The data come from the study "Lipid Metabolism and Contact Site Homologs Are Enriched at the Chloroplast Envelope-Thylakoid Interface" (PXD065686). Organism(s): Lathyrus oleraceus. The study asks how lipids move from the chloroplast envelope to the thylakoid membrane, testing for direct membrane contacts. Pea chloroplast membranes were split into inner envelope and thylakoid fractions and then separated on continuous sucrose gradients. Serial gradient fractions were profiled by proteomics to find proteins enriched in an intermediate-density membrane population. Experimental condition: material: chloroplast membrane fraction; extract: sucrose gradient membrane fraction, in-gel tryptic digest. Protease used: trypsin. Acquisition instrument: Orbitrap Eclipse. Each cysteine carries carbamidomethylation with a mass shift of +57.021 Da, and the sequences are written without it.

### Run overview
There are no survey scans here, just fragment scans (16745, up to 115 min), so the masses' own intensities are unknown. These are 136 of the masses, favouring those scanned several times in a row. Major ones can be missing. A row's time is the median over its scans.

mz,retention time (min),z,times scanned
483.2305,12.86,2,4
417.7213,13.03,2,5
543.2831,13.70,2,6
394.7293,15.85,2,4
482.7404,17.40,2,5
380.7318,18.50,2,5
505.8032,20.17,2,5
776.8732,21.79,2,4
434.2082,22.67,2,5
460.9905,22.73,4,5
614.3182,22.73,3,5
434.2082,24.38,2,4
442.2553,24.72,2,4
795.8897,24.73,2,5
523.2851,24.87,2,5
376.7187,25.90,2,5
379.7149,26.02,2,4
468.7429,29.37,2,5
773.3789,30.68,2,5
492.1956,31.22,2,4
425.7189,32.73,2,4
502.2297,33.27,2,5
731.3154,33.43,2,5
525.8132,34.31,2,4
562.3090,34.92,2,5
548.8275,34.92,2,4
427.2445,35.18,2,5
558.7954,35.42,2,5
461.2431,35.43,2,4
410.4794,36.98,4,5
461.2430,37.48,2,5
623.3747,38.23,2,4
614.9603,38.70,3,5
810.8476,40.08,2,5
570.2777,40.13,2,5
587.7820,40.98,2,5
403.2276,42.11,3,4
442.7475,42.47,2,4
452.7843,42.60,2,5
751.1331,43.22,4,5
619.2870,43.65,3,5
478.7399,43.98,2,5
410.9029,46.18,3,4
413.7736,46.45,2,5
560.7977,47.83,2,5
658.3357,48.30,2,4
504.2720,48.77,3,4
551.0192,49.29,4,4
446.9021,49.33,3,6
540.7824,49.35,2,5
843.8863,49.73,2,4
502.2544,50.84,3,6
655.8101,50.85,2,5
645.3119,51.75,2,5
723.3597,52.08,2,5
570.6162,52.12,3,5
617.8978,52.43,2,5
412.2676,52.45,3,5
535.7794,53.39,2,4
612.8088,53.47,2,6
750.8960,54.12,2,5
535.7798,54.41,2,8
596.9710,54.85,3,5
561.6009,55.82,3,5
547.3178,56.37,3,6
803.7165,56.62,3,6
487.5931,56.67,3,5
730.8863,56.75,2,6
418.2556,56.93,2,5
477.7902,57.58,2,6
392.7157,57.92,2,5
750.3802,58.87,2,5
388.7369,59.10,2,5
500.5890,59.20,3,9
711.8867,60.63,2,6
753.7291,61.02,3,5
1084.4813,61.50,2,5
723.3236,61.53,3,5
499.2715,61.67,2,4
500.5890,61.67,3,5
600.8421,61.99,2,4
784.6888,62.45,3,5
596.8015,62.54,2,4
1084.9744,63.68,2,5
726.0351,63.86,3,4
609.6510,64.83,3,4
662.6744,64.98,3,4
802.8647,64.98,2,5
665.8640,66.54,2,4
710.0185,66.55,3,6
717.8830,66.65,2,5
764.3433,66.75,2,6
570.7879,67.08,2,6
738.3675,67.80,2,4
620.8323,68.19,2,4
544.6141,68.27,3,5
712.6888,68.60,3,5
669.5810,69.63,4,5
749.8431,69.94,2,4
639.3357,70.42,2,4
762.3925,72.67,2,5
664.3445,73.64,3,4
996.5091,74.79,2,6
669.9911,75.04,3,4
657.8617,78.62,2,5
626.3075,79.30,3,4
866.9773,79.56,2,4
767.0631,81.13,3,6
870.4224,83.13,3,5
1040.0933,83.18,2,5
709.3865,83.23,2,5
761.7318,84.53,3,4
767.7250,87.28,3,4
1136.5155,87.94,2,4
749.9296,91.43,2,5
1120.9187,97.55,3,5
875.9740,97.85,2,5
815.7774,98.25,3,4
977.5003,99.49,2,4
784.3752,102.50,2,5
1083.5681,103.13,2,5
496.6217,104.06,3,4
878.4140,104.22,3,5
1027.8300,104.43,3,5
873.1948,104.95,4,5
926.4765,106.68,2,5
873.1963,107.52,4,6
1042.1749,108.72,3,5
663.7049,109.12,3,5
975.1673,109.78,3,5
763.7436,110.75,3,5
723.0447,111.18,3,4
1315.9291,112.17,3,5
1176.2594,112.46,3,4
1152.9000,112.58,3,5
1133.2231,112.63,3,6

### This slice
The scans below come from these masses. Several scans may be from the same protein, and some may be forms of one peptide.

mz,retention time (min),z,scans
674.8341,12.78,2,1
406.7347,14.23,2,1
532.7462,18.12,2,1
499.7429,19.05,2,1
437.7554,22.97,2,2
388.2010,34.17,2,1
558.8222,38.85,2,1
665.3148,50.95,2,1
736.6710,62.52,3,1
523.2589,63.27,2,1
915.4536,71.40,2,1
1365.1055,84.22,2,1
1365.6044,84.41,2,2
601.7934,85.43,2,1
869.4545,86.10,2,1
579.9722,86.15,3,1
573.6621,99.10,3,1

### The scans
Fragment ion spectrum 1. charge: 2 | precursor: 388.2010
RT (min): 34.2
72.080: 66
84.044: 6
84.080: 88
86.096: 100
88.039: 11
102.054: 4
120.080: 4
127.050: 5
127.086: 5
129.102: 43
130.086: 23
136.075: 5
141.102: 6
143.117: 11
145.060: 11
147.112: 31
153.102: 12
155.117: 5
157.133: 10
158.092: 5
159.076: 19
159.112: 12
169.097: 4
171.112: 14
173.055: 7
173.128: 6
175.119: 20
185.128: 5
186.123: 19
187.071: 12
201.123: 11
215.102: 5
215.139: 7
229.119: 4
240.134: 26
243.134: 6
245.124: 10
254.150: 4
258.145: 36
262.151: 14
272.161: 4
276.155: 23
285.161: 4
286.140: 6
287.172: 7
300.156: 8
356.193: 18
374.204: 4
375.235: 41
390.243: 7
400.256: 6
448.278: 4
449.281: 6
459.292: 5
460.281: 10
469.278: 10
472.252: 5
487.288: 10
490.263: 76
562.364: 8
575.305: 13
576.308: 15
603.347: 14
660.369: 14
Proposed sequence: GN[Deamidated]IDISR 0.85; alternatively AVDDLSR 0.15
Different peptides fit this precursor.
Source protein: RRM domain-containing protein (KIW84_034915, A0A9D4Y433)
Peak assignments for the first candidate: 86.096 L/I immonium | 88.039 D immonium | 145.060 a2 | 158.092 y1-17 | 173.055 b2 | 175.119 y1 | 245.124 y2-17 | 258.145 a3 | 262.151 y2 | 286.140 b3 | 375.235 y3 | 472.252 y4-18 | 490.263 y4 | 603.347 y5

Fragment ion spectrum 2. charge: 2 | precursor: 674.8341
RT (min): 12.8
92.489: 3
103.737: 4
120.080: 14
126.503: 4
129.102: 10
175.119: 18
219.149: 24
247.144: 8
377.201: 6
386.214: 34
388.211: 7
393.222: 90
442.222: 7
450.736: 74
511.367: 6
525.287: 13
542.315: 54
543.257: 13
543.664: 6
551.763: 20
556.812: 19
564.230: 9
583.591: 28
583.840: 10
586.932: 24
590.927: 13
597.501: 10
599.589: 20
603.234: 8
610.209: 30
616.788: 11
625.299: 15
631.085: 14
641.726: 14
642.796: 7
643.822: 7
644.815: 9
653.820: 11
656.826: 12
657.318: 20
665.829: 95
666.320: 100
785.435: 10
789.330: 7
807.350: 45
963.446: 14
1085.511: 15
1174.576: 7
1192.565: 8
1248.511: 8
Proposed sequence: VFSDDKDRPNR 0.99
Source protein: DUF1995 domain-containing protein (KIW84_064050, A0A9D5A7L0)
Peak assignments: 120.080 F immonium | 175.119 y1 | 219.149 a2 | 247.144 b2 | 386.214 y3 | 393.222 y6^2+ | 442.222 y7-17^2+ | 450.736 y7^2+ | 525.287 y4-17 | 542.315 y4 | 551.763 y9^2+ | 564.230 b5 | 616.788 y10-17^2+ | 625.299 y10^2+ | 665.829 p-18^2+ | 666.320 p-17^2+ | 785.435 y6 | 807.350 b7 | 963.446 b8

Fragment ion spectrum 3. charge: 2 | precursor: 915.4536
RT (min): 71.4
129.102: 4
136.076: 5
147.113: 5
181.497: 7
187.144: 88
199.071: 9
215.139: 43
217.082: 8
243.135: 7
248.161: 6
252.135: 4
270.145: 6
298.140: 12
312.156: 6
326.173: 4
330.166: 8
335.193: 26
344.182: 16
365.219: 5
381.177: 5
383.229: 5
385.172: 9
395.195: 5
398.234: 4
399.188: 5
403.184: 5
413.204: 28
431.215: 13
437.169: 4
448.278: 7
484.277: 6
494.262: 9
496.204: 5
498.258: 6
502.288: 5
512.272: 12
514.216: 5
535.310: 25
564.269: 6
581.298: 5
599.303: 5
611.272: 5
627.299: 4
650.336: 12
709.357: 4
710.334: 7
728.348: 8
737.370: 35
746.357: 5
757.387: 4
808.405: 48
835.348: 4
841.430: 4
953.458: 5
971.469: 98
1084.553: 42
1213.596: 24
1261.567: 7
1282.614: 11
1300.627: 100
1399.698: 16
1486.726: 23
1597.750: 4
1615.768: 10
Proposed sequence: TLESVSEIYASDSISTK 0.99
Source protein: Phosphoglycerate mutase family protein (KIW84_041825, A0A9D4X9C5)
Peak assignments: 129.102 y1-18 | 136.076 Y immonium | 147.113 y1 | 187.144 a2 | 199.071 internal ES-18 | 215.139 b2 | 217.082 internal ES | 243.135 internal LE | 248.161 y2 | 312.156 internal LES-18 | 326.173 b3-18 | 330.166 internal LES | 335.193 y3 | 344.182 b3 | 403.184 internal ESVS | 413.204 b4-18 | 431.215 b4 | 437.169 internal YASD | 448.278 y4 | 512.272 b5-18 | 535.310 y5 | 599.303 b6-18 | 650.336 y6 | 728.348 b7-18 | 737.370 y7 | 746.357 b7 | 808.405 y8 | 841.430 b8-18 | 953.458 y9-18 | 971.469 y9 | 1084.553 y10 | 1213.596 y11 | 1282.614 y12-18 | 1300.627 y12 | 1399.698 y13 | 1486.726 y14 | 1597.750 y15-18 | 1615.768 y15

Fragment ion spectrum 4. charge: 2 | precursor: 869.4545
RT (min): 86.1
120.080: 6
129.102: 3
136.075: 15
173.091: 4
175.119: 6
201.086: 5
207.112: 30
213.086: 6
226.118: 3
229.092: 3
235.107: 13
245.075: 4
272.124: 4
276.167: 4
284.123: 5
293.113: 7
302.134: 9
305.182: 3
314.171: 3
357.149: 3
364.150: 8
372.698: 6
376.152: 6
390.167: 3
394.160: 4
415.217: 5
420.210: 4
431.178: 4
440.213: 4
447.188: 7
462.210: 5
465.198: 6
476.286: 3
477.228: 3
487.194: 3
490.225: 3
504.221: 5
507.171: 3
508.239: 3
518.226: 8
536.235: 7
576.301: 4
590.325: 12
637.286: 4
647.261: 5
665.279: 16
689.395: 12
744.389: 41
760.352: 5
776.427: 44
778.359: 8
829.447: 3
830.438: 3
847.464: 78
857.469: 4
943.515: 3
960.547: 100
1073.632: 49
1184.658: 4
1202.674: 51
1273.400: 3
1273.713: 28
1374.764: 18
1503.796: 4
Proposed sequence: AYETAEIIASVNSITR 0.99
Source protein: Phosphoglycerate mutase family protein (KIW84_041825, A0A9D4X9C5)
Peak assignments: 136.075 Y immonium | 173.091 internal TA | 175.119 y1 | 201.086 internal AE | 207.112 a2 | 235.107 b2 | 276.167 y2 | 284.123 internal ETA-18 | 293.113 internal YE | 302.134 internal ETA | 314.171 internal AEI | 364.150 b3 | 376.152 internal YET-18 | 394.160 internal YET | 415.217 internal TAEI | 431.178 internal ETAE | 447.188 b4-18 | 465.198 b4 | 476.286 y4 | 508.239 a5 | 518.226 b5-18 | 536.235 b5 | 590.325 y5 | 637.286 a6 | 647.261 b6-18 | 665.279 b6 | 689.395 y6 | 760.352 b7-18 | 776.427 y7 | 778.359 b7 | 829.447 y8-18 | 830.438 y8-17 | 847.464 y8 | 943.515 y9-17 | 960.547 y9 | 1073.632 y10 | 1184.658 y11-18 | 1202.674 y11 | 1273.713 y12 | 1374.764 y13 | 1503.796 y14

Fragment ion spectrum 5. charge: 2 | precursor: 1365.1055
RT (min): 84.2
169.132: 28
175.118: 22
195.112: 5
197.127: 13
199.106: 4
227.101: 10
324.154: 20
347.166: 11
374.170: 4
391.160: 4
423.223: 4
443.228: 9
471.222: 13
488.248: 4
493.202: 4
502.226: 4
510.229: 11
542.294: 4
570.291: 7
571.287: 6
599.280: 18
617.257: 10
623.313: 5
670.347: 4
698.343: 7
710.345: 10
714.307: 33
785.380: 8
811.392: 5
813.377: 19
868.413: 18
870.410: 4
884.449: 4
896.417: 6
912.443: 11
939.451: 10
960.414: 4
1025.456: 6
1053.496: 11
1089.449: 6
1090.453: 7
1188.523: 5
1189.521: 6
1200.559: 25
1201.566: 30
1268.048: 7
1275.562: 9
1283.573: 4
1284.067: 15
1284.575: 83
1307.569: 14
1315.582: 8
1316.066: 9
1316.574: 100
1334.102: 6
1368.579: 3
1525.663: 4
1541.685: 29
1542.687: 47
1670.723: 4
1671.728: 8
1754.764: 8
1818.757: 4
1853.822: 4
Proposed sequence: VPPEFQDVM[Oxidation]EPEDFNAGTSLYGDR 0.99
Source protein: Uncharacterized protein (KIW84_064018, A0A9D5AAH8)
Peak assignments: 169.132 a2 | 175.118 y1 | 197.127 b2 | 324.154 internal PPE | 347.166 y3 | 374.170 internal PEF | 391.160 internal FQD | 423.223 b4 | 471.222 internal PPEF | 493.202 y4-17 | 502.226 internal PEFQ | 510.229 y4 | 542.294 a5 | 570.291 b5 | 599.280 internal PPEFQ | 617.257 internal PEFQD | 623.313 y5 | 698.343 b6 | 710.345 y6 | 714.307 y13-17^2+ | 785.380 a7 | 811.392 y7 | 813.377 b7 | 868.413 y8 | 884.449 a8 | 912.443 b8 | 939.451 y9 | 1053.496 y10 | 1188.523 b10 | 1189.521 b10 isotope | 1200.559 y11 | 1201.566 y11 isotope | 1315.582 y12 | 1541.685 y14 | 1542.687 y14 isotope | 1670.723 y15 | 1671.728 y15 isotope

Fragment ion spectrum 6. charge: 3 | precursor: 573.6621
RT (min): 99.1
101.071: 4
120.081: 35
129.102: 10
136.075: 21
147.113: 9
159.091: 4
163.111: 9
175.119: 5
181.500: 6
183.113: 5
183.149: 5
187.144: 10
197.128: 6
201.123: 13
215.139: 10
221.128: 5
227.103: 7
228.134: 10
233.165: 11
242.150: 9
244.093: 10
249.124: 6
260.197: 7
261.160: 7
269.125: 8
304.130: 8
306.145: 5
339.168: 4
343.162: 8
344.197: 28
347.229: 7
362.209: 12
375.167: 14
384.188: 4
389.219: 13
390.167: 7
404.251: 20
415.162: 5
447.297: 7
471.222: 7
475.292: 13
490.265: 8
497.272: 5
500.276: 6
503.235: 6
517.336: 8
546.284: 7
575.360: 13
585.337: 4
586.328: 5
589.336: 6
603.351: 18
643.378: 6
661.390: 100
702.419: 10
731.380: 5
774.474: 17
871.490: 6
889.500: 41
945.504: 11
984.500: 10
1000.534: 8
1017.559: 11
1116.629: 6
Proposed sequence: ITFLQVQDISGLGSLK 0.99
Source protein: Uncharacterized protein (KIW84_064018, A0A9D5AAH8)
Peak assignments: 101.071 Q immonium | 120.081 F immonium | 129.102 y1-18 | 147.113 y1 | 183.113 internal IS-18 | 187.144 a2 | 197.128 b2-18 | 201.123 internal IS | 215.139 b2 | 221.128 internal TF-28 | 228.134 internal QV | 233.165 internal FL-28 | 242.150 internal LQ | 244.093 internal QD | 249.124 internal TF | 260.197 y2 | 261.160 internal FL | 343.162 internal VQD | 344.197 b3-18 | 347.229 y3 | 362.209 b3 | 389.219 internal FLQ | 404.251 y4 | 447.297 a4 | 471.222 internal QVQD | 475.292 b4 | 490.265 internal TFLQ | 500.276 y10-18^2+ | 517.336 y5 | 575.360 a5 | 585.337 b5-18 | 586.328 b5-17 | 603.351 b5 | 643.378 y7-18 | 661.390 y7 | 702.419 b6 | 774.474 y8 | 871.490 y9-18 | 889.500 y9 | 945.504 b8 | 1000.534 y10-17 | 1017.559 y10 | 1116.629 y11

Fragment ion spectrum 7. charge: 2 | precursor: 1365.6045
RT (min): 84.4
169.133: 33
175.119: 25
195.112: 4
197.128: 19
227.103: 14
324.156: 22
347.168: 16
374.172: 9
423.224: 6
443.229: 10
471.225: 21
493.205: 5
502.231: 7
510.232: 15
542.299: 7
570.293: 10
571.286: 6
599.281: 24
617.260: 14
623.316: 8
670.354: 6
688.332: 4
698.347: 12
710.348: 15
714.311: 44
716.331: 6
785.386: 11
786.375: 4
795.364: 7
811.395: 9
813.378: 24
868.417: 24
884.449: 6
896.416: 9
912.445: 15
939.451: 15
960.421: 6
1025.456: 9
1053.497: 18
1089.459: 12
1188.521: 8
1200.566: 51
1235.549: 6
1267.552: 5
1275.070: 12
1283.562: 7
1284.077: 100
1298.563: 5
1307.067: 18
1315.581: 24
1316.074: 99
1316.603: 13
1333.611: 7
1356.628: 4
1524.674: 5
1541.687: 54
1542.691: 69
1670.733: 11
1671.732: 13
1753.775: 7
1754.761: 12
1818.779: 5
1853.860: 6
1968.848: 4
Proposed sequence: VPPEFQDVM[Oxidation]EPEDFNAGTSLYGDR isolated at M+1 0.99
Source protein: Uncharacterized protein (KIW84_064018, A0A9D5AAH8)
Peak assignments: 169.133 a2 | 175.119 y1 | 195.112 internal PP | 197.128 b2 | 227.103 internal PE | 324.156 internal PPE | 347.168 y3 | 374.172 internal PEF | 423.224 b4 | 471.225 internal PPEF | 493.205 y4-17 | 502.231 internal PEFQ | 510.232 y4 | 542.299 a5 | 570.293 b5 | 599.281 internal PPEFQ | 617.260 internal PEFQD | 623.316 y5 | 670.354 a6 | 698.347 b6 | 710.348 y6 | 714.311 y13-17^2+ | 785.386 a7 | 795.364 b7-18 | 811.395 y7 | 813.378 b7 | 868.417 y8 | 884.449 a8 | 912.445 b8 | 939.451 y9 | 1053.497 y10 | 1188.521 b10 | 1200.566 y11 | 1298.563 y12-17 | 1307.067 y23-17^2+ | 1315.581 y12 | 1524.674 y14-17 | 1541.687 y14 | 1542.691 y14 isotope | 1670.733 y15 | 1671.732 y15 isotope | 1753.775 y16-64

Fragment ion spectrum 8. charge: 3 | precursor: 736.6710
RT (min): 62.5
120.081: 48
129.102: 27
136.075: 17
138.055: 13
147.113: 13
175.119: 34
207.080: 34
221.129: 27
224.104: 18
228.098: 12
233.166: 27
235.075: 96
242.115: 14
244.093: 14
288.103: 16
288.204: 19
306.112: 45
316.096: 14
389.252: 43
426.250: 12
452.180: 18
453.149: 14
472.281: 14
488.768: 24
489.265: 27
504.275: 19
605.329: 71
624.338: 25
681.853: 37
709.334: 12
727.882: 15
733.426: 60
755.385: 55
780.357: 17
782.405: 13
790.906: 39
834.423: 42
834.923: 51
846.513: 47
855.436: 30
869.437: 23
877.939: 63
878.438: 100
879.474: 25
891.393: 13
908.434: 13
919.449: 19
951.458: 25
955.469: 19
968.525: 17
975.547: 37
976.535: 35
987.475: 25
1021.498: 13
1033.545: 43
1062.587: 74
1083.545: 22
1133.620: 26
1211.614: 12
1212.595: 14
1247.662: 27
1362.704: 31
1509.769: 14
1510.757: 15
Proposed sequence: no reliable match
Several fragments fit a peptide of similar m/z: M[Oxidation]SAM[Oxidation]SSAFDNASELKTDLTR (3+), giving 175.119 y1 | 235.075 b2 | 306.112 b3 | 389.252 y3 | 453.149 b4 | 504.275 y4 | 605.329 y5 | 975.547 y8 | 1133.620 y10 | 1247.662 y11

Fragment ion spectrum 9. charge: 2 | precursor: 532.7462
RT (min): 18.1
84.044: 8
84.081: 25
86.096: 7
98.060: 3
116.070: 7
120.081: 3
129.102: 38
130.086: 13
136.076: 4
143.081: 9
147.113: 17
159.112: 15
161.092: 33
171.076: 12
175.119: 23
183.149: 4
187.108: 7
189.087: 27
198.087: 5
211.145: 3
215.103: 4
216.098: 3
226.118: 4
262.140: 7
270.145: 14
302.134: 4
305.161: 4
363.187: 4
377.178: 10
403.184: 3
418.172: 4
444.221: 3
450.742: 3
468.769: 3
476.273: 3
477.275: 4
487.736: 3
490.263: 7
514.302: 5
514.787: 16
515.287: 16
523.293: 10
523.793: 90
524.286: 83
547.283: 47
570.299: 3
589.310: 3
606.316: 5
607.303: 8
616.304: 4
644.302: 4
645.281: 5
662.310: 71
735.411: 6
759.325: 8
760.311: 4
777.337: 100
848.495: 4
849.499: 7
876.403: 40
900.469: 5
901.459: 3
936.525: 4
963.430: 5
Proposed sequence: TSVDN[Deamidated]GLSDR 0.99
Source protein: Phosphoglycerate mutase family protein (KIW84_041825, A0A9D4X9C5)
Peak assignments: 86.096 L/I immonium | 159.112 internal SV-28 | 161.092 a2 | 171.076 b2-18 | 175.119 y1 | 187.108 internal SV | 189.087 b2 | 215.103 internal VD | 270.145 b3-18 | 302.134 internal SVD | 377.178 y3 | 403.184 b4 | 490.263 y4 | 547.283 y5 | 644.302 y6-18 | 645.281 y6-17 | 662.310 y6 | 759.325 y7-18 | 760.311 y7-17 | 777.337 y7 | 876.403 y8 | 963.430 y9

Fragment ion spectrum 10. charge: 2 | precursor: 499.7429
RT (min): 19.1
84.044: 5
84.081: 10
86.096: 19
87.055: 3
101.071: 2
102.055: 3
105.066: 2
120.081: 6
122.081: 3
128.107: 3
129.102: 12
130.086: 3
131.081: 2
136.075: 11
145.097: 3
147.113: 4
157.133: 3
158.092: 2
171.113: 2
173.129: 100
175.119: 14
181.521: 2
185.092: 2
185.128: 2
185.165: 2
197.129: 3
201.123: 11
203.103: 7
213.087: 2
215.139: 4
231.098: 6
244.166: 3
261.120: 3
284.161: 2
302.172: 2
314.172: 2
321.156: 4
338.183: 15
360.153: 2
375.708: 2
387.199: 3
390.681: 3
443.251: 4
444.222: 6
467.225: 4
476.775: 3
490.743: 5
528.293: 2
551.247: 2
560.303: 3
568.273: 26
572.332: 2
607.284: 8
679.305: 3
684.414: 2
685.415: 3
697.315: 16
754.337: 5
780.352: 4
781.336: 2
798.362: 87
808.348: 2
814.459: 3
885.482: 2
Proposed sequence: SITETEYR 0.99
Source protein: Fructokinase-like 2 (KIW84_023860, A0A9D4YIK8)
Peak assignments: 84.044 E-18 immonium | 86.096 L/I immonium | 102.055 E immonium | 136.075 Y immonium | 158.092 y1-17 | 173.129 a2 | 175.119 y1 | 197.129 internal IT-18 | 201.123 b2 | 203.103 internal TE-28 | 213.087 internal TE-18 | 215.139 internal IT | 231.098 internal TE | 284.161 b3-18 | 302.172 b3 | 321.156 y2-17 | 338.183 y2 | 390.681 y6-18^2+ | 467.225 y3 | 490.743 p-18^2+ | 551.247 y4-17 | 568.273 y4 | 679.305 y5-18 | 697.315 y5 | 780.352 y6-18 | 781.336 y6-17 | 798.362 y6

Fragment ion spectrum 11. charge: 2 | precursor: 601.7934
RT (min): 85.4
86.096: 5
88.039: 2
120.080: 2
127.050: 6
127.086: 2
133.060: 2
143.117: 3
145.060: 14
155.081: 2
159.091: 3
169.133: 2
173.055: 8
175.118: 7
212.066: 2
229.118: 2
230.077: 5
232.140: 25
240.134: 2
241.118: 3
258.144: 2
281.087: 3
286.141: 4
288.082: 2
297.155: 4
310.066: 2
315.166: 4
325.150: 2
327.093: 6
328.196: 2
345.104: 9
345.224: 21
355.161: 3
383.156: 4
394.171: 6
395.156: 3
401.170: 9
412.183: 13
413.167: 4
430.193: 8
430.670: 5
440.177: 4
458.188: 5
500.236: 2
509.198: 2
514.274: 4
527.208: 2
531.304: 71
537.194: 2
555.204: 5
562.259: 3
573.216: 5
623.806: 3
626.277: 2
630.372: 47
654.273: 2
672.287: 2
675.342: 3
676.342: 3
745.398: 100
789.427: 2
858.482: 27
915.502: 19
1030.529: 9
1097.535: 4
Proposed sequence: DGN[Deamidated]GLDVWLGR 0.99
Source protein: Stress enhanced protein 1, chloroplastic (KIW84_065894, A0A9D4WI29)
Peak assignments: 86.096 L/I immonium | 88.039 a1 | 145.060 a2 | 159.091 W immonium | 173.055 b2 | 175.118 y1 | 229.118 internal LD | 230.077 internal GN[Deamidated]G | 232.140 y2 | 286.141 internal N[Deamidated]GL | 288.082 b3 | 327.093 b4-18 | 328.196 y3-17 | 345.104 b4 | 345.224 y3 | 430.193 a5 | 440.177 b5-18 | 458.188 b5 | 514.274 y4-17 | 531.304 y4 | 555.204 b6-18 | 573.216 b6 | 630.372 y5 | 654.273 b7-18 | 672.287 b7 | 745.398 y6 | 858.482 y7 | 915.502 y8 | 1030.529 y9

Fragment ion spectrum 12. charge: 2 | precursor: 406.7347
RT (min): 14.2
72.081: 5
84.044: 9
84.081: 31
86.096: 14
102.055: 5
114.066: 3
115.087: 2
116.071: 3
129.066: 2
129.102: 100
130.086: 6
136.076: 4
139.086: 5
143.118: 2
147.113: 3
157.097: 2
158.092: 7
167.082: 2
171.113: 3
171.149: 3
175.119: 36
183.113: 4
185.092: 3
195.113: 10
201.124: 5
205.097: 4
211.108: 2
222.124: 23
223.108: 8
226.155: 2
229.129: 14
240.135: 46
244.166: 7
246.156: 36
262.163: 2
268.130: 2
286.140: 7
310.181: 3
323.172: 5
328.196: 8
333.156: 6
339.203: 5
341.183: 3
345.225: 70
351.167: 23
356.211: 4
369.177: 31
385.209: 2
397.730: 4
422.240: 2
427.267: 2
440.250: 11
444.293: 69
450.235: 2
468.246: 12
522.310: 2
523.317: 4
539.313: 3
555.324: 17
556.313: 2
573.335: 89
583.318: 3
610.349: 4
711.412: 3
Proposed sequence: [Gln->pyro-Glu]-QKEVVAR 0.99
Source protein: Uncharacterized protein (KIW84_064018, A0A9D5AAH8)
Peak assignments: 72.081 V immonium | 84.044 a1 | 84.081 K-17 immonium | 102.055 E immonium | 143.118 internal VA-28 | 158.092 y1-17 | 171.113 internal VA | 175.119 y1 | 222.124 b2-18 | 223.108 b2-17 | 229.129 y2-17 | 240.135 b2 | 246.156 y2 | 328.196 y3-17 | 341.183 a3 | 345.225 y3 | 351.167 b3-18 | 369.177 b3 | 397.730 p-18^2+ | 427.267 y4-17 | 440.250 a4 | 444.293 y4 | 450.235 b4-18 | 468.246 b4 | 555.324 y5-18 | 556.313 y5-17 | 573.335 y5

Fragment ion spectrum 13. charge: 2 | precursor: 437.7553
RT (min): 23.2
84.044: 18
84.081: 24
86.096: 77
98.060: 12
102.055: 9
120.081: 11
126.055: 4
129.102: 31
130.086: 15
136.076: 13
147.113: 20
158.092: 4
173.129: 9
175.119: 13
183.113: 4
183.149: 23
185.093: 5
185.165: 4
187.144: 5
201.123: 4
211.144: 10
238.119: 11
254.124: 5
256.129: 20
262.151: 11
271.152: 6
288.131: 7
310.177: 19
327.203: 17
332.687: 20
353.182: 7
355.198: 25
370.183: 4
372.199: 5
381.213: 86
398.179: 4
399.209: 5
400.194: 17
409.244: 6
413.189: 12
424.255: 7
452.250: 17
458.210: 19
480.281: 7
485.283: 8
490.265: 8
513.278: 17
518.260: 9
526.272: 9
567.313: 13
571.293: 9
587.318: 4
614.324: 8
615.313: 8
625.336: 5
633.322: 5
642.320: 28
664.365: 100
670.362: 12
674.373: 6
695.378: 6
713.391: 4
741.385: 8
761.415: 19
Proposed sequence: IPPSAVYK 0.99
Source protein: Phosphoglycerate mutase family protein (KIW84_041825, A0A9D4X9C5)
Peak assignments: 84.081 K-17 immonium | 86.096 L/I immonium | 129.102 y1-18 | 130.086 y1-17 | 136.076 Y immonium | 147.113 y1 | 183.149 a2 | 185.093 internal PS | 211.144 b2 | 238.119 internal PSA-18 | 256.129 internal PSA | 310.177 y2 | 332.687 y6^2+ | 353.182 internal PPSA | 355.198 internal PSAV | 381.213 y7^2+ | 409.244 y3 | 452.250 internal PPSAV | 480.281 y4 | 518.260 internal PSAVY | 567.313 y5 | 615.313 internal PPSAVY | 664.365 y6 | 761.415 y7

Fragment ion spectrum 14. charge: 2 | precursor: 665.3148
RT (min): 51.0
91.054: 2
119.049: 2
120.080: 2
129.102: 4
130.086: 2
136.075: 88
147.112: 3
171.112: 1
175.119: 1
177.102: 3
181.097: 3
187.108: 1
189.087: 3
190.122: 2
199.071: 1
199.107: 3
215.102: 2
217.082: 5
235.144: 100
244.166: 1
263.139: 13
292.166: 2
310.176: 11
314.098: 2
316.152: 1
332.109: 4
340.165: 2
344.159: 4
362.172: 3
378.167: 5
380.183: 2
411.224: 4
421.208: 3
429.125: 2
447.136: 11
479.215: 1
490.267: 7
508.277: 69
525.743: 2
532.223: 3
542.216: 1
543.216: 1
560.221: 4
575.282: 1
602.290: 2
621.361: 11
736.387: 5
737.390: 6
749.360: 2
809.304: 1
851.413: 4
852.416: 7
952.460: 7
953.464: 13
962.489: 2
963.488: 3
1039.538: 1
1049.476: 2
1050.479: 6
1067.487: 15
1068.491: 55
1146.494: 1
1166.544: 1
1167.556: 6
Proposed sequence: YVDTDDIPTYK 0.99
Source protein: Phosphoglycerate mutase family protein (KIW84_041825, A0A9D4X9C5)
Peak assignments: 129.102 y1-18 | 130.086 y1-17 | 136.075 Y immonium | 147.112 y1 | 171.112 internal PT-28 | 181.097 internal PT-18 | 187.108 internal VD-28 | 189.087 internal DT-28 | 199.071 internal DT-18 | 199.107 internal PT | 215.102 internal VD | 217.082 internal DT | 235.144 a2 | 263.139 b2 | 292.166 y2-18 | 310.176 y2 | 314.098 internal DTD-18 | 316.152 internal VDT | 332.109 internal DTD | 344.159 internal PTY-18 | 362.172 internal PTY | 378.167 b3 | 411.224 y3 | 447.136 internal DTDD | 479.215 b4 | 490.267 y4-18 | 508.277 y4 | 621.361 y5 | 736.387 y6 | 851.413 y7 | 952.460 y8 | 1049.476 y9-18 | 1067.487 y9

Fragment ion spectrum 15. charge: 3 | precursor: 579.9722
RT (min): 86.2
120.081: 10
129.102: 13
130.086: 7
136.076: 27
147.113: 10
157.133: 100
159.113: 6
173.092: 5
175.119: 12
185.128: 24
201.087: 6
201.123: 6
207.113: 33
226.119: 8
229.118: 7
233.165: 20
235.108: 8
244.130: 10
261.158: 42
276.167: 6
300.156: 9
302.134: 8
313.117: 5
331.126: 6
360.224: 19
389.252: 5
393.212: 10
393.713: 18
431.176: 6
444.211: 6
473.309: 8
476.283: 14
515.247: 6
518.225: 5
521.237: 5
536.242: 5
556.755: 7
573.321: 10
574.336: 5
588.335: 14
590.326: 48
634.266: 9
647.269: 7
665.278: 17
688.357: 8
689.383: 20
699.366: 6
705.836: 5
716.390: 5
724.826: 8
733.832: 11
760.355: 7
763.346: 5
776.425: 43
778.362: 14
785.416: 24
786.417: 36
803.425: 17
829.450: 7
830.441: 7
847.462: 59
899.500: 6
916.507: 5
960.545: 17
Same neutral mass as scan 4, at another charge and at about the same time. Shared peaks include that scan's b7, y1, y2, y4, y5, y7, y8 and y9.
Proposed sequence: AYETAEIIASVNSITR 0.99
Source protein: Phosphoglycerate mutase family protein (KIW84_041825, A0A9D4X9C5)
Peak assignments: 136.076 Y immonium | 175.119 y1 | 207.113 a2 | 235.108 b2 | 276.167 y2 | 302.134 internal ETA | 389.252 y3 | 431.176 internal ETAE | 476.283 y4 | 518.225 b5-18 | 590.326 y5 | 647.269 b6-18 | 665.278 b6 | 760.355 b7-18 | 776.425 y7 | 778.362 b7 | 829.450 y8-18 | 830.441 y8-17 | 847.462 y8 | 960.545 y9

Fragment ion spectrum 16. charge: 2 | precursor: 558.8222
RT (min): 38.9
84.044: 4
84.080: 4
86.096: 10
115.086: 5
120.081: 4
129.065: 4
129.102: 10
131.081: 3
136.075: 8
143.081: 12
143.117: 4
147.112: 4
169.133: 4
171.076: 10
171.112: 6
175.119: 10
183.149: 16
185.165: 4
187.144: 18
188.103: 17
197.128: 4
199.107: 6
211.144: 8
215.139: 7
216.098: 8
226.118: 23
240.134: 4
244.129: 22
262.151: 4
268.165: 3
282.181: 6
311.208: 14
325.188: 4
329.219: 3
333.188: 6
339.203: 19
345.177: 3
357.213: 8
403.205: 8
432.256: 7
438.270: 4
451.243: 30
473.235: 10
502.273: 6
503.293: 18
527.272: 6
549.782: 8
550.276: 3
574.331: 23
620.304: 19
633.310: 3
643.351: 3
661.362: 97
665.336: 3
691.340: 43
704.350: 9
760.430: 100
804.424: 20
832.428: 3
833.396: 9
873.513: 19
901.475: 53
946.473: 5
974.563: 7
Proposed sequence: AATIVSAAVASR 0.99
Source protein: Uncharacterized protein (KIW84_066526, A0A9D5ABA5)
Peak assignments: 86.096 L/I immonium | 115.086 a2 | 143.081 b2 | 143.117 internal AV-28 | 171.112 internal AV | 175.119 y1 | 187.144 internal TI-28 | 197.128 internal TI-18 | 215.139 internal TI | 226.118 b3-18 | 244.129 b3 | 262.151 y2 | 329.219 a4 | 333.188 y3 | 339.203 b4-18 | 357.213 b4 | 432.256 y4 | 438.270 b5-18 | 503.293 y5 | 574.331 y6 | 643.351 y7-18 | 661.362 y7 | 760.430 y8 | 873.513 y9 | 974.563 y10

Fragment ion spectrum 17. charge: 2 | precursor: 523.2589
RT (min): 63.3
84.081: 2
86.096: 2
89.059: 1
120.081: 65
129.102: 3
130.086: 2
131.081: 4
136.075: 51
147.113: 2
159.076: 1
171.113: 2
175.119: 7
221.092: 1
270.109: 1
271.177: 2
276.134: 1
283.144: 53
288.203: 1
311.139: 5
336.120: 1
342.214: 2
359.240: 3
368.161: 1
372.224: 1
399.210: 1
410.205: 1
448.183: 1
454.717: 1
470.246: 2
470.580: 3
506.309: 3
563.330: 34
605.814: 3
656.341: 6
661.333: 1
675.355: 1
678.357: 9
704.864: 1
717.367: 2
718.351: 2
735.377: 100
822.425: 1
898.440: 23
Proposed sequence: FYGDGFAIR 0.99
Source protein: Uncharacterized protein (KIW84_064018, A0A9D5AAH8)
Peak assignments: 86.096 L/I immonium | 120.081 F immonium | 136.075 Y immonium | 175.119 y1 | 221.092 internal YG | 271.177 y2-17 | 276.134 internal GFA | 283.144 a2 | 288.203 y2 | 311.139 b2 | 336.120 internal YGD | 342.214 y3-17 | 359.240 y3 | 368.161 b3 | 506.309 y4 | 563.330 y5 | 661.333 y6-17 | 678.357 y6 | 717.367 y7-18 | 718.351 y7-17 | 735.377 y7 | 898.440 y8

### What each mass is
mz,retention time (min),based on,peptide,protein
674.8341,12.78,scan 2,VFSDDKDRPNR,DUF1995 domain-containing protein (A0A9D5A7L0)
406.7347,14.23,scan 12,[Gln->pyro-Glu]-QKEVVAR,Uncharacterized protein (A0A9D5AAH8)
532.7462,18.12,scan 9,TSVDN[Deamidated]GLSDR,Phosphoglycerate mutase family protein (A0A9D4X9C5)
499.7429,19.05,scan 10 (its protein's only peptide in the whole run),SITETEYR,Fructokinase-like 2 (A0A9D4YIK8) (rests on one peptide)
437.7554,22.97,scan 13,IPPSAVYK,Phosphoglycerate mutase family protein (A0A9D4X9C5)
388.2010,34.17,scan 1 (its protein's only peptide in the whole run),GN[Deamidated]IDISR,RRM domain-containing protein (A0A9D4Y433) (rests on one peptide)
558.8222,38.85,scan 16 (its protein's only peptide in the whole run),AATIVSAAVASR,Uncharacterized protein (A0A9D5ABA5) (rests on one peptide)
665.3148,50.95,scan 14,YVDTDDIPTYK,Phosphoglycerate mutase family protein (A0A9D4X9C5)
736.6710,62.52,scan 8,not assigned,-
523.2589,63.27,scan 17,FYGDGFAIR,Uncharacterized protein (A0A9D5AAH8)
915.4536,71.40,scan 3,TLESVSEIYASDSISTK,Phosphoglycerate mutase family protein (A0A9D4X9C5)
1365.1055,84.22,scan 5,VPPEFQDVM[Oxidation]EPEDFNAGTSLYGDR,Uncharacterized protein (A0A9D5AAH8)
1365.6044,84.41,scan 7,VPPEFQDVM[Oxidation]EPEDFNAGTSLYGDR isolated at M+1,Uncharacterized protein (A0A9D5AAH8)
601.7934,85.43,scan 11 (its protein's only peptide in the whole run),DGN[Deamidated]GLDVWLGR,"Stress enhanced protein 1, chloroplastic (A0A9D4WI29) (rests on one peptide)"
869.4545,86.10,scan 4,AYETAEIIASVNSITR,Phosphoglycerate mutase family protein (A0A9D4X9C5)
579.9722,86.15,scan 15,AYETAEIIASVNSITR,Phosphoglycerate mutase family protein (A0A9D4X9C5)
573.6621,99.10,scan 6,ITFLQVQDISGLGSLK,Uncharacterized protein (A0A9D5AAH8)

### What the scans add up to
- Scans 3, 4, 9, 13, 14 and 15: 5 peptides of Phosphoglycerate mutase family protein (KIW84_041825, A0A9D4X9C5). These scans cover residues 113-122, 154-169, 191-207 and 282-300 of its 308 residues.
- Scans 5, 6, 7, 12 and 17: 4 peptides of Uncharacterized protein (KIW84_064018, A0A9D5AAH8). These scans cover residues 87-119, 122-128 and 150-165 of its 247 residues.